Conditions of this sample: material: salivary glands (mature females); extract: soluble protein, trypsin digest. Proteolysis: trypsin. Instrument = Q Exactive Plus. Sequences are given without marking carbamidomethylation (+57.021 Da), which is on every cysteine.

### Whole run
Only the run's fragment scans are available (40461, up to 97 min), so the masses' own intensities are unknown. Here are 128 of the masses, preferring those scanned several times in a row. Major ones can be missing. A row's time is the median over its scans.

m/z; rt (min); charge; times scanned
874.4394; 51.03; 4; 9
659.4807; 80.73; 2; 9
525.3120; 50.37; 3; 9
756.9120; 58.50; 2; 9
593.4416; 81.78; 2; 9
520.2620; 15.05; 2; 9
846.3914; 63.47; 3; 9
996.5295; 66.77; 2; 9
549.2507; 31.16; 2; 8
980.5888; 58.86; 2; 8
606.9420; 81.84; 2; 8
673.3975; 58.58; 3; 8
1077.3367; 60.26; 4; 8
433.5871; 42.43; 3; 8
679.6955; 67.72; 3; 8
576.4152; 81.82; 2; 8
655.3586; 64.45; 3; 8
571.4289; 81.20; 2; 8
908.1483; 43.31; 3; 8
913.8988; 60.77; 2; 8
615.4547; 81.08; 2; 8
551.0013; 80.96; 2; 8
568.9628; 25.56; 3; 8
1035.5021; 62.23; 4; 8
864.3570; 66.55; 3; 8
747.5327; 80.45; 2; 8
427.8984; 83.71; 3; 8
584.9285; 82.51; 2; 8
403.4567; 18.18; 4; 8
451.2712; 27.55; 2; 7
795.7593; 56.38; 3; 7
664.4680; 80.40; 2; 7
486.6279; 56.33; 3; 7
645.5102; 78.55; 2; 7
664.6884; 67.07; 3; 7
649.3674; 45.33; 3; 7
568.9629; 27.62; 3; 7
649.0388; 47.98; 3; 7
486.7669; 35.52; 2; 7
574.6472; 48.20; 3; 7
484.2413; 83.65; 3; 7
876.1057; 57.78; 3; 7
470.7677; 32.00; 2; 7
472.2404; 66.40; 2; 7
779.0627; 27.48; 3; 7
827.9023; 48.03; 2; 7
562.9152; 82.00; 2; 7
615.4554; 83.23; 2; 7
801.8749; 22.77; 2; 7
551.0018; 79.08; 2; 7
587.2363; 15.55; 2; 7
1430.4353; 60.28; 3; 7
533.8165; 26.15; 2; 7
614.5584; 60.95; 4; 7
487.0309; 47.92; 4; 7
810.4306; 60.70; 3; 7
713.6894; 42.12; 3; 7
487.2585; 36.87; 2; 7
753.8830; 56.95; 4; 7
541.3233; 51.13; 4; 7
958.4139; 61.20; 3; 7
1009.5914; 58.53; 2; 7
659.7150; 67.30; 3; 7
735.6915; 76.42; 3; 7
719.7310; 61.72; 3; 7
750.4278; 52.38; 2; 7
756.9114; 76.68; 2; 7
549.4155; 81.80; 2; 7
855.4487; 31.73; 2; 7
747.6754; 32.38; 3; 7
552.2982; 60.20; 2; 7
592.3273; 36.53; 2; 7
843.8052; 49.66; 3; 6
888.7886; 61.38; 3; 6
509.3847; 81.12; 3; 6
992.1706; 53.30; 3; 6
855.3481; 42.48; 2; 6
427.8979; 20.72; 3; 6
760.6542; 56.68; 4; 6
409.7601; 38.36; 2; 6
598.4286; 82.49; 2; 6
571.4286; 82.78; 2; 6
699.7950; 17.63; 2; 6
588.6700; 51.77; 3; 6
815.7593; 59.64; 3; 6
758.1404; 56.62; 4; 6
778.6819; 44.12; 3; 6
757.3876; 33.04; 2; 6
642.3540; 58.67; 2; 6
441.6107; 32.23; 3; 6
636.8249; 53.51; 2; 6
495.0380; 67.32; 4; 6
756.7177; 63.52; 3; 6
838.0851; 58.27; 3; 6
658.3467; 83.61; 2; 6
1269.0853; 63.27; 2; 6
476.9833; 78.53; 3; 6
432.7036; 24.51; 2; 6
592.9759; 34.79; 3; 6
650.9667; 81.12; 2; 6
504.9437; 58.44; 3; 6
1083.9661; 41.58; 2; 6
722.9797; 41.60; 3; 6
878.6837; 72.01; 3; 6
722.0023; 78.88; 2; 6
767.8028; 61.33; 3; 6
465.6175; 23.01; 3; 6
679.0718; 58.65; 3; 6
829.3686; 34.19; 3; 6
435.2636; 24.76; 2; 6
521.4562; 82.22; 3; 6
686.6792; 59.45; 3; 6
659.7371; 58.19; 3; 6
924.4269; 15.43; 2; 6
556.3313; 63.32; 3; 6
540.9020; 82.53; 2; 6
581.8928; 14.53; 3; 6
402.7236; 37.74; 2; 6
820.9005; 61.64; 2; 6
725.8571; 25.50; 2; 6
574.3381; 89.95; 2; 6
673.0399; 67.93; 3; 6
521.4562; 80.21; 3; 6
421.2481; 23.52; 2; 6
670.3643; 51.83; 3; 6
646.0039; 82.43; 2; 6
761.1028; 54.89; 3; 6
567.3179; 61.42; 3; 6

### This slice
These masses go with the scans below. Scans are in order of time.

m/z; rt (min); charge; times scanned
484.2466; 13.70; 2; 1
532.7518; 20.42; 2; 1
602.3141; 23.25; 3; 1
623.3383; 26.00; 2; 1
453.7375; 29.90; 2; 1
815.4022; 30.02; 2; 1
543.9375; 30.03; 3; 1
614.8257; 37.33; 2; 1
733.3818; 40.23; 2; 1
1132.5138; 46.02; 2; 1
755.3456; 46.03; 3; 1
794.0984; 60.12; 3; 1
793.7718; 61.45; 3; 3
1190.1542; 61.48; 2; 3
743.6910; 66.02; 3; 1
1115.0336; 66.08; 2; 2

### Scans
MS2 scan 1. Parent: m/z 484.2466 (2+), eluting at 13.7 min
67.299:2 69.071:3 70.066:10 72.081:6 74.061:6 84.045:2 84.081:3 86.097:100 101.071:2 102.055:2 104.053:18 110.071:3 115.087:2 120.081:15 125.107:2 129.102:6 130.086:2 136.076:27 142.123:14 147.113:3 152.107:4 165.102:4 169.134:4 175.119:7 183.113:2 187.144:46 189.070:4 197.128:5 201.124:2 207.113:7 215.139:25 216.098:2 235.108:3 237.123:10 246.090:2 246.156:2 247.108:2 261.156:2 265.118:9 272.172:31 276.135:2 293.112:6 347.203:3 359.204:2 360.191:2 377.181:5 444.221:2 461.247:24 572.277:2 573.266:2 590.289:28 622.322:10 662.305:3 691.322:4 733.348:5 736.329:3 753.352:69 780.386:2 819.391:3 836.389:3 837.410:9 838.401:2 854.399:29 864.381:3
Marked peaks: nothing assigned
Likeliest peptide: no reliable match

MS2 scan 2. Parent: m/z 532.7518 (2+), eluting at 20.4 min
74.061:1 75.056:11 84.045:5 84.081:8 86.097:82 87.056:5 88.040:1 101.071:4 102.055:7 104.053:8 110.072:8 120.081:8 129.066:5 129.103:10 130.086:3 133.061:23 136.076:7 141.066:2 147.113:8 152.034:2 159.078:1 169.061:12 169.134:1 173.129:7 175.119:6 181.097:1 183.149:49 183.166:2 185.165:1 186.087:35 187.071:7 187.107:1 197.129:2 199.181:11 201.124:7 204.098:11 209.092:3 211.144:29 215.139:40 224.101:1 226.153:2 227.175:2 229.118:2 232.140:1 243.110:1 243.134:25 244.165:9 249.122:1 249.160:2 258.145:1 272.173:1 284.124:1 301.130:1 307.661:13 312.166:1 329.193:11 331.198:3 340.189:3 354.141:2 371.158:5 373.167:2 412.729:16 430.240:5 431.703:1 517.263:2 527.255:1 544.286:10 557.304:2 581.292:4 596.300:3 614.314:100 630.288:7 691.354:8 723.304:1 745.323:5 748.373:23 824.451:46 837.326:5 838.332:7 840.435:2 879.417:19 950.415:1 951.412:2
Marked peaks: b2 = 186.087 | y7 = 748.373 | y8 = 879.417 | b2-NH3 = 169.061 | y3 = 329.193 | y5 = 544.286 | F immonium = 120.081 | M immonium = 104.053 | y6 = 691.354 | y1 = 175.119 | Q-NH3 immonium = 84.045 | N immonium = 87.056 | y4 = 430.240 | Q immonium = 101.071 | T immonium = 74.061 | y3-NH3 = 312.166 | y5-NH3 = 527.255 | y2 = 232.140
Likeliest peptide: GQMGFNTPGR
How sure: 99%

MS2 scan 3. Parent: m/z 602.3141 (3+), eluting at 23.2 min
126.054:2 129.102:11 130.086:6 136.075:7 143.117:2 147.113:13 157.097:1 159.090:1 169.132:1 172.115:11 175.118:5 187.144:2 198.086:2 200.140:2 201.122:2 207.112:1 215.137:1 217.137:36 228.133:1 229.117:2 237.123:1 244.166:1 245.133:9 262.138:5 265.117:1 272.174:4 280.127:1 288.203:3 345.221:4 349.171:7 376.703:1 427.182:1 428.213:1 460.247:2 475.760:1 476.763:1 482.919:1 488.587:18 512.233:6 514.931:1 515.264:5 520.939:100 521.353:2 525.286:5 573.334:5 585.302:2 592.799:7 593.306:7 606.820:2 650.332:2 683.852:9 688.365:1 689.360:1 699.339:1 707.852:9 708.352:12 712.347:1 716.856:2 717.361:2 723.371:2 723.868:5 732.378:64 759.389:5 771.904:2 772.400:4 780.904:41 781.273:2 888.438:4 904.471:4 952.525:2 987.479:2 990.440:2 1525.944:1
Marked peaks: y14+++ = 520.939 | y13++ = 732.378 | y14++ = 780.904 | a2 = 217.137 | y13+++ = 488.587 | y1 = 147.113 | y1-H2O = 129.102 | y12++ = 683.852 | b2 = 245.133 | Y immonium = 136.075 | y3 = 349.171 | y1-NH3 = 130.086 | y4 = 512.233 | y13-NH3++ = 723.868 | y2 = 262.138 | b14++ = 772.400 | internal VT = 201.122 | y14-H2O++ = 771.904 | internal QV-CO = 200.140 | y13-H2O++ = 723.371 | internal PQVTVY = 688.365 | internal QV = 228.133 | y6 = 712.347
Likeliest peptide: MIPPSSRPQVTVYSDK
How sure: 99%

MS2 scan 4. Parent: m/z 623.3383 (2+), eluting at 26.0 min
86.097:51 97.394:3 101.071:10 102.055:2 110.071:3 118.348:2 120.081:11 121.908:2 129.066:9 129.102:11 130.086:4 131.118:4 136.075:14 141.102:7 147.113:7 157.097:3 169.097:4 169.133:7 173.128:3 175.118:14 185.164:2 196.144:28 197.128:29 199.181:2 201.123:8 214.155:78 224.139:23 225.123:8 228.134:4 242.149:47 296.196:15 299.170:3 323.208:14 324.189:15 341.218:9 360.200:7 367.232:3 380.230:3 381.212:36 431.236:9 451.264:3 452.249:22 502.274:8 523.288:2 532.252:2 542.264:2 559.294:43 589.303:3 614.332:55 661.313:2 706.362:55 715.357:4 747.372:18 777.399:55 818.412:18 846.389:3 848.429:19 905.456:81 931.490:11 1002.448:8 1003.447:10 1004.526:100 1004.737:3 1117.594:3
Marked peaks: y11 = 1004.526 | y10 = 905.456 | a2 = 214.155 | y7 = 706.362 | y8 = 777.399 | precursor-H2O++ = 614.332 | L/I immonium = 86.097 | b2 = 242.149 | y6 = 559.294 | b4-NH3 = 381.212 | b2-H2O = 224.139 | b5-NH3 = 452.249 | y9 = 848.429 | b3-NH3 = 324.189 | y1 = 175.118 | b3-H2O = 323.208 | F immonium = 120.081 | internal VG-CO = 129.102 | a1 = 101.071 | b3 = 341.218 | internal GA = 129.066 | y4 = 431.236 | b2-NH3 = 225.123 | y5 = 502.274 | y3 = 360.200 | internal VGA = 228.134 | internal VG = 157.097 | b5-H2O = 451.264 | internal VGAA = 299.170 | b4-H2O = 380.230 | y6-NH3 = 542.264 | b6-NH3 = 523.288
Likeliest peptide: QIVGAAFGAAGQR
How sure: 99%

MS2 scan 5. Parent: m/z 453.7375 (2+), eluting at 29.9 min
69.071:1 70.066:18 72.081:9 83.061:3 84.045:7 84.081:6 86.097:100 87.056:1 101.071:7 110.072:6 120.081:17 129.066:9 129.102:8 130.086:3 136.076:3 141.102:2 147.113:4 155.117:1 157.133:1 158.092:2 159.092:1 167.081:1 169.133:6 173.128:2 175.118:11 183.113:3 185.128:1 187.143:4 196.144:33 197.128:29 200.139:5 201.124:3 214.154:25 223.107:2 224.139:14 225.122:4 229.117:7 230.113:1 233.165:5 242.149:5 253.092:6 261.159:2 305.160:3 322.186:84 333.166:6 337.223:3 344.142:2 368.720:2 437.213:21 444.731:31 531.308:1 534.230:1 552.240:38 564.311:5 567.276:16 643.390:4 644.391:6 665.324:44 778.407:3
Marked peaks: L/I immonium = 86.097 | y2 = 322.186 | y5 = 665.324 | y4 = 552.240 | precursor-H2O++ = 444.731 | a2 = 214.154 | y3 = 437.213 | F immonium = 120.081 | b5-H2O = 567.276 | b2-H2O = 224.139 | y1 = 175.118 | Q-NH3 immonium = 84.045 | internal LD = 229.117 | a1 = 101.071 | y5++ = 333.166 | b2 = 242.149 | b2-NH3 = 225.122 | internal LD-CO = 201.124 | y2-NH3 = 305.160 | y6 = 778.407 | b3-H2O = 337.223 | internal LDD = 344.142 | y1-NH3 = 158.092 | y4-H2O = 534.230
Likeliest peptide: QILDDFR
How sure: 99%

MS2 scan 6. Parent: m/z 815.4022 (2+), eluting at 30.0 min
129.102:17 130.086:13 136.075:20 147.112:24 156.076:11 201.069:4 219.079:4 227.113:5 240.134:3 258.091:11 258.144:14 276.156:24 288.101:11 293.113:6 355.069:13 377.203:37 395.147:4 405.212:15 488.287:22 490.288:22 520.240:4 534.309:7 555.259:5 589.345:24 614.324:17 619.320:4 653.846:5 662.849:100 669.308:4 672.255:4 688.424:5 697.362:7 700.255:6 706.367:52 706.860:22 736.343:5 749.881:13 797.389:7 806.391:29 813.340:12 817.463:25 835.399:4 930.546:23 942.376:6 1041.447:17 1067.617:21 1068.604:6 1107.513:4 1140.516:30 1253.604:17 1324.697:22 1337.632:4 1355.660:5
Marked peaks: y11++ = 662.849 | y12++ = 706.367 | y3 = 377.203 | b10 = 1140.516 | precursor-H2O++ = 806.391 | y7 = 817.463 | y2 = 276.156 | y1 = 147.112 | y8 = 930.546 | y4 = 490.288 | y11 = 1324.697 | y9 = 1067.617 | b9 = 1041.447 | b11 = 1253.604 | y1-H2O = 129.102 | y10++ = 614.324 | y2-H2O = 258.144 | y13++ = 749.881 | y1-NH3 = 130.086 | b7 = 813.340 | b3-H2O = 288.101 | internal PC = 258.091 | y9++ = 534.309 | y12-H2O++ = 697.362 | b6 = 700.255 | b8 = 942.376 | y11-H2O++ = 653.846 | y6 = 688.424 | internal PCHIEV = 736.343 | internal PCH = 395.147 | b2-H2O = 201.069 | b2 = 219.079 | a6 = 672.255
Likeliest peptide: MSSPCHIEVVLTEK
How sure: 99%

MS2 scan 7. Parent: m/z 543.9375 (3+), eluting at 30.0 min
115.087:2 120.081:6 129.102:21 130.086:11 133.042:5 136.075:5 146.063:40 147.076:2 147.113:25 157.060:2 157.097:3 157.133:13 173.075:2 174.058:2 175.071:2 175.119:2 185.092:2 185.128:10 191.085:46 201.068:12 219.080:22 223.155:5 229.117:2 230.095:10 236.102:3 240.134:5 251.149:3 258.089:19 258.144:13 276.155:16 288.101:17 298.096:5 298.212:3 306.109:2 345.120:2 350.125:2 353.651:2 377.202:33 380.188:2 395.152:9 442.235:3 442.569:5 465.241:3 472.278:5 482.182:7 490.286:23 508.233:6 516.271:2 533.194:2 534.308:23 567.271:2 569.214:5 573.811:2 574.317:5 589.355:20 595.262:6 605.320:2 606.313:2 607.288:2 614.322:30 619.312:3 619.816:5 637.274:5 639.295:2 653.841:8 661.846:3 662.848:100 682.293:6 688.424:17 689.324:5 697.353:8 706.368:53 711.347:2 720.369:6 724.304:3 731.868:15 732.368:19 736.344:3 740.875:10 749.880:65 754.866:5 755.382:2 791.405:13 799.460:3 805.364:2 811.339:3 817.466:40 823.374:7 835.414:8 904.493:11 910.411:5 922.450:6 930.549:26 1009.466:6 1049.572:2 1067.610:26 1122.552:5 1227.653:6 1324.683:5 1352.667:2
Same neutral mass as scan 6, in a different charge state and at about the same time. The peaks in common include that scan's y8, y9, y9++, y10++, y11, y11++, y12++ and y13++.
Marked peaks: y11++ = 662.848 | y13++ = 749.880 | y12++ = 706.368 | a2 = 191.085 | y7 = 817.466 | y3 = 377.202 | y10++ = 614.322 | y8 = 930.549 | y9 = 1067.610 | y1 = 147.113 | y9++ = 534.308 | y4 = 490.286 | b2 = 219.080 | y1-H2O = 129.102 | y5 = 589.355 | internal PC = 258.089 | b3-H2O = 288.101 | y6 = 688.424 | y2 = 276.155 | y2-H2O = 258.144 | b2-H2O = 201.068 | y1-NH3 = 130.086 | y13-H2O++ = 740.875 | internal PC-CO = 230.095 | internal PCH = 395.152 | y11-H2O++ = 653.841 | y12-H2O++ = 697.353 | internal SPCH = 482.182 | internal PCHI = 508.233 | C(cam) immonium = 133.042 | internal PCHIE = 637.274 | internal HI-CO = 223.155 | y4-H2O = 472.278 | internal CH = 298.096 | y11 = 1324.683 | internal PCHIEV = 736.344 | internal SP-CO = 157.097 | internal HI = 251.149 | y11+++ = 442.235 | y7-H2O = 799.460 | internal SS = 175.071 | internal SS-H2O = 157.060 | internal SP = 185.092 | internal SS-CO = 147.076 | internal SPC = 345.120 | b3 = 306.109 | y10-H2O++ = 605.320 | internal EV = 229.117
Likeliest peptide: MSSPCHIEVVLTEK
How sure: 99%

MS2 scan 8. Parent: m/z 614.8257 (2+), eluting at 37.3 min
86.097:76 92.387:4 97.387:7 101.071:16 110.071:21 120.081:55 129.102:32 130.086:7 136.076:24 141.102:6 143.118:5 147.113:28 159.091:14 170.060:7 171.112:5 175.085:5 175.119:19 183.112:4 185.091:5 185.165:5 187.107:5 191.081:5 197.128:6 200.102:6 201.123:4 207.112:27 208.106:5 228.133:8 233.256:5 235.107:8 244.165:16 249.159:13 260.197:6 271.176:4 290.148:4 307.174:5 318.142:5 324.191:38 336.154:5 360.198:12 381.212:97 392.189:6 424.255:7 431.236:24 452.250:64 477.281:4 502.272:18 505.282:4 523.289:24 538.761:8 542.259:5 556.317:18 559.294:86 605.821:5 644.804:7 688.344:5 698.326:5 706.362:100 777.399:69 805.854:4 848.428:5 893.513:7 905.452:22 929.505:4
Relative to scan 4, the neutral mass is about 17.03 Da lighter. Recurring here: that scan's y3, y4, y5, y6, y7, y8, y9 and y10. Shifted by that mass: scan 4's b3 to 324.191.
Marked peaks: y7 = 706.362 | b4 = 381.212 | y6 = 559.294 | L/I immonium = 86.097 | y8 = 777.399 | b5 = 452.250 | F immonium = 120.081 | b3 = 324.191 | b2-H2O = 207.112 | b6 = 523.289 | y4 = 431.236 | y10 = 905.452 | y1 = 175.119 | y5 = 502.272 | Q immonium = 101.071 | y3 = 360.198 | internal VGA = 228.133 | a5 = 424.255 | a2 = 197.128 | internal GAA = 200.102 | y9 = 848.428 | precursor-H2O++ = 605.821 | internal AAF = 290.148
Likeliest peptide: [-17.0265]-QIVGAAFGAAGQR
How sure: 99%

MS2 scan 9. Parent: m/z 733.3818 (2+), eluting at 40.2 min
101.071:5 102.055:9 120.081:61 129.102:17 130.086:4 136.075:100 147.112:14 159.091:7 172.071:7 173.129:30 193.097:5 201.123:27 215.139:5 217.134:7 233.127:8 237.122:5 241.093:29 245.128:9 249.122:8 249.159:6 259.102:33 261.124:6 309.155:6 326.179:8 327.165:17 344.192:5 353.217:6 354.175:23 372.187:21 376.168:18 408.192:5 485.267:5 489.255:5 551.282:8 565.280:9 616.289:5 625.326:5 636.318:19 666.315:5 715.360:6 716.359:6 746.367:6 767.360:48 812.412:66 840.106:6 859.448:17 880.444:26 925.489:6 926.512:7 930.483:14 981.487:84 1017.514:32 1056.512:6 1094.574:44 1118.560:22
Marked peaks: y9 = 981.487 | y7 = 767.360 | y10 = 1094.574 | b3 = 259.102 | b3-H2O = 241.093 | y8 = 880.444 | b4-H2O = 354.175 | b4 = 372.187 | y6 = 636.318 | y1-H2O = 129.102 | y1 = 147.112 | y5 = 565.280 | E immonium = 102.055 | b2 = 172.071 | b5 = 485.267 | a4 = 344.192 | y1-NH3 = 130.086
Likeliest peptide: GNSLITIMATETSK
How sure: 99%

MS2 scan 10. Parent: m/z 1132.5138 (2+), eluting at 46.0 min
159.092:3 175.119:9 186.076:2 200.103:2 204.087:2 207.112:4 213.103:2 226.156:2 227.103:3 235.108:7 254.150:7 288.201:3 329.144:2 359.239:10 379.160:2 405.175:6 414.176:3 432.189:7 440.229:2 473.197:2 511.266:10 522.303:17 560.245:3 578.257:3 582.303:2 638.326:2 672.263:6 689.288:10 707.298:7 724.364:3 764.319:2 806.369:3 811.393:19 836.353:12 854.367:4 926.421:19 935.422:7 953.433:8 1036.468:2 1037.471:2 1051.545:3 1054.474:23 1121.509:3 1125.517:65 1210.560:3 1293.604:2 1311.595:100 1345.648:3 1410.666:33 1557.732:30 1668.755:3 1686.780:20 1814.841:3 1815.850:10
Marked peaks: y11 = 1311.595 | y10 = 1125.517 | y12 = 1410.666 | y13 = 1557.732 | y9 = 1054.474 | y14 = 1686.780 | y8 = 926.421 | y7 = 811.393 | y4 = 522.303 | b8-H2O = 836.353 | b7-H2O = 689.288 | y3 = 359.239 | y1 = 175.119 | b9 = 953.433 | b2 = 235.108 | b9-H2O = 935.422 | b7 = 707.298 | b5-H2O = 432.189 | internal QEF = 405.175 | b8 = 854.367 | a2 = 207.112 | W immonium = 159.092 | y6 = 724.364 | b11 = 1210.560 | b6 = 578.257 | b10-H2O = 1121.509 | y2 = 288.201 | y15 = 1814.841 | y14-H2O = 1668.755 | b6-H2O = 560.245 | y9-H2O iso1 = 1037.471 | internal AQ = 200.103 | y9-H2O = 1036.468 | b4 = 379.160 | internal AQE = 329.144
Likeliest peptide: SFGSAQEFVWAQDSSDYAIR
How sure: 99%

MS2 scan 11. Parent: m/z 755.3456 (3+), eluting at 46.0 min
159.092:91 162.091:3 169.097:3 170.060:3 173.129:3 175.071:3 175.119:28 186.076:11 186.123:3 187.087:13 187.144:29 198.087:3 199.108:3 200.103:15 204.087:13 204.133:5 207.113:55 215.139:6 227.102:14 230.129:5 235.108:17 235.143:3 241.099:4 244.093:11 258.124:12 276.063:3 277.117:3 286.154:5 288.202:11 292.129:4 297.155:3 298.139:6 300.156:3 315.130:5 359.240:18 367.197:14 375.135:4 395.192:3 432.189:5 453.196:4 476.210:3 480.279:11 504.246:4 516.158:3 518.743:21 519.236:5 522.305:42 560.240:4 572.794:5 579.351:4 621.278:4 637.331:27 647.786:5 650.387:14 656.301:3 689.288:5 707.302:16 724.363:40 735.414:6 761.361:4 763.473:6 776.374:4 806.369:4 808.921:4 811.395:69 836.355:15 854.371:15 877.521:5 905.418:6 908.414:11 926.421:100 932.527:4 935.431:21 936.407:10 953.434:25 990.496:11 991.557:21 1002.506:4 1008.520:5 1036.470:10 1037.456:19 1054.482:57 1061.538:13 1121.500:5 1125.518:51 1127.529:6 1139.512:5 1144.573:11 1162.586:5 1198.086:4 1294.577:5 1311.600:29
Same neutral mass as scan 10, at another charge and at about the same time. Recurring here: that scan's y3, y4, y6, y7, y8, y9, y10 and y11.
Marked peaks: y8 = 926.421 | W immonium = 159.092 | y7 = 811.395 | y9 = 1054.482 | a2 = 207.113 | y10 = 1125.518 | y4 = 522.305 | y6 = 724.363 | y11 = 1311.600 | y1 = 175.119 | y5 = 637.331 | b9 = 953.434 | b9-H2O = 935.431 | y9-H2O++ = 518.743 | y9-NH3 = 1037.456 | y3 = 359.240 | b2 = 235.108 | b7 = 707.302 | b8-H2O = 836.355 | b8 = 854.371 | internal AQ = 200.103 | internal WA = 258.124 | y8-H2O = 908.414 | internal QD = 244.093 | y2 = 288.202 | y9-H2O = 1036.470 | b9-NH3 = 936.407 | y11-NH3 = 1294.577 | y9-NH3++ = 519.236 | b7-H2O = 689.288 | internal WA-CO = 230.129 | b10 = 1139.512 | y11-NH3++ = 647.786 | b5-H2O = 432.189 | internal AQD = 315.130 | b10-H2O = 1121.500 | internal VW = 286.154 | b3 = 292.129 | internal QEFV = 504.246 | b6-H2O = 560.240 | y11++ = 656.301 | internal EF = 277.117 | internal SS = 175.071
Likeliest peptide: SFGSAQEFVWAQDSSDYAIR
How sure: 99%
Looks chimeric with: TLGENHPAVAATLNNLAVLYGK (3+), giving y2 = 204.133 | b2 = 215.139 | y3 = 367.197 | y4 = 480.279 | y5 = 579.351 | y6 = 650.387 | y7 = 763.473 | b10 = 990.496 | y9 = 991.557 | b11 = 1061.538 | b12 = 1162.586

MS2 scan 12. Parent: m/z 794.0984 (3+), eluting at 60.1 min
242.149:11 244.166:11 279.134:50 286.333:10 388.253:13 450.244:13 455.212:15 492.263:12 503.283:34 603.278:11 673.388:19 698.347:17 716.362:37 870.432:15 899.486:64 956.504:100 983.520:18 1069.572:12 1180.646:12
Marked peaks: y9 = 956.504 | y8 = 899.486 | b6 = 716.362 | y4 = 503.283 | y6 = 673.388 | b9 = 983.520 | b6-H2O = 698.347 | b4-NH3 = 455.212 | b8 = 870.432 | y8++ = 450.244 | y3 = 388.253 | y10 = 1069.572 | b5 = 603.278 | b2 = 242.149
Likeliest peptide: QITEMLPGILSQLGPEGLN[+0.9840]QLK
How sure: 95%

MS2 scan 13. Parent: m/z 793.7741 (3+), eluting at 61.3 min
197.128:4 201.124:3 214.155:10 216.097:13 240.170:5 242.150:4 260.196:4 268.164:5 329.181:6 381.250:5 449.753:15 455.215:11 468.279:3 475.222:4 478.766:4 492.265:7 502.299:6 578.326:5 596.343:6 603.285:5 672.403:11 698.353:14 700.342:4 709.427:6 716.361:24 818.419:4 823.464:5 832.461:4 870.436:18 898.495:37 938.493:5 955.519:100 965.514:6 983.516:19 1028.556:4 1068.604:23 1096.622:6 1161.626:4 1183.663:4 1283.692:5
Against scan 12, this peptide measures about 0.97 Da lighter. Shared peaks include scan 12's b2, b5, b6, b8 and b9. Moved by the same mass, divided by the ion's charge: scan 12's y4 to 502.299, y6 to 672.403, y8 to 898.495, y8++ to 449.753, y9 to 955.519.
Marked peaks: y9 = 955.519 | y8 = 898.495 | b6 = 716.361 | y10 = 1068.604 | b9 = 983.516 | b8 = 870.436 | y8++ = 449.753 | b6-H2O = 698.353 | internal SQ = 216.097 | y6 = 672.403 | b4-NH3 = 455.215 | a2 = 214.155 | internal LSQ = 329.181 | internal PGILSQ = 596.343 | b9-H2O = 965.514 | y4 = 502.299 | b10 = 1096.622 | internal LPG = 268.164 | y9-NH3 = 938.493 | y12 = 1283.692 | b5 = 603.285 | y16-H2O++ = 823.464 | internal LPGI = 381.250 | y2 = 260.196 | b2 = 242.150 | y16++ = 832.461 | internal ITEM = 475.222 | internal LS = 201.124 | internal PGILS = 468.279
Likeliest peptide: QITEMLPGILSQLGPEGLNQLK
How sure: 99%

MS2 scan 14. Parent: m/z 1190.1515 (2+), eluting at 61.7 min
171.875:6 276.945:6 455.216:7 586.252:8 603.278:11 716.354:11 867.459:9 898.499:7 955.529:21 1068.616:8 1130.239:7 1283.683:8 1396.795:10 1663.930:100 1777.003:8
Same neutral mass as scan 13, at another charge and at about the same time. The peaks in common include that scan's b5, b6, y8, y9, y10 and y12.
Marked peaks: y16 = 1663.930 | y9 = 955.529 | b6 = 716.354 | b5 = 603.278 | y13 = 1396.795 | y12 = 1283.683 | y10 = 1068.616 | b5-NH3 = 586.252 | y17 = 1777.003 | b4-NH3 = 455.216 | y8 = 898.499
Likeliest peptide: QITEMLPGILSQLGPEGLNQLK
How sure: 90%

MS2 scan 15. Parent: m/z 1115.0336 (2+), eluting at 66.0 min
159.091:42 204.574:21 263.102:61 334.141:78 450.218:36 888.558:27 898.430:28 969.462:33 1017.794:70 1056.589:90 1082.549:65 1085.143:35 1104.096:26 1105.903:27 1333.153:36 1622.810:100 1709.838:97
Marked peaks: y14 = 1622.810 | y15 = 1709.838 | b3 = 334.141 | y9 = 1082.549 | b2 = 263.102 | W immonium = 159.091 | y4 = 450.218 | y8 = 969.462 | y7 = 898.430
Likeliest peptide: DFAWSPTDNILAYWVSESK
How sure: 90%

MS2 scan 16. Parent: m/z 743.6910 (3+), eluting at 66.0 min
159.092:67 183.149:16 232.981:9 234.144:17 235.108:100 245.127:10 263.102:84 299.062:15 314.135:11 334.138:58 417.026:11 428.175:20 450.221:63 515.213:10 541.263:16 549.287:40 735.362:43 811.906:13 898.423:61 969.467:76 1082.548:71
The same neutral mass as scan 15, at another charge and at about the same time. Shared peaks include that scan's b2, b3, y4, y7, y8 and y9.
Marked peaks: a2 = 235.108 | b2 = 263.102 | y8 = 969.467 | y9 = 1082.548 | W immonium = 159.092 | y4 = 450.221 | y7 = 898.423 | b3 = 334.138 | y6 = 735.362 | y5 = 549.287 | internal PTDN = 428.175 | y2 = 234.144 | internal PTDNI = 541.263 | y14++ = 811.906 | internal PTD = 314.135
Likeliest peptide: DFAWSPTDNILAYWVSESK
How sure: 99%

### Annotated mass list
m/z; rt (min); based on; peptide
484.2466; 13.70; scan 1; no label
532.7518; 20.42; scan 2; GQMGFNTPGR
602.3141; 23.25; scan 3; MIPPSSRPQVTVYSDK
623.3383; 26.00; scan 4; QIVGAAFGAAGQR
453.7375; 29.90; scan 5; QILDDFR
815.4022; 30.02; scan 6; MSSPCHIEVVLTEK
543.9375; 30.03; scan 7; MSSPCHIEVVLTEK
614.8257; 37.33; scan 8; [-17.0265]-QIVGAAFGAAGQR
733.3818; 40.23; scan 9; GNSLITIMATETSK
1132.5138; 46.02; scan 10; SFGSAQEFVWAQDSSDYAIR
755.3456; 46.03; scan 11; SFGSAQEFVWAQDSSDYAIR
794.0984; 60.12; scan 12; QITEMLPGILSQLGPEGLN[+0.9840]QLK
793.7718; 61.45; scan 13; QITEMLPGILSQLGPEGLNQLK
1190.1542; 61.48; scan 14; QITEMLPGILSQLGPEGLNQLK
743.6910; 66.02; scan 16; DFAWSPTDNILAYWVSESK
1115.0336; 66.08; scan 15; DFAWSPTDNILAYWVSESK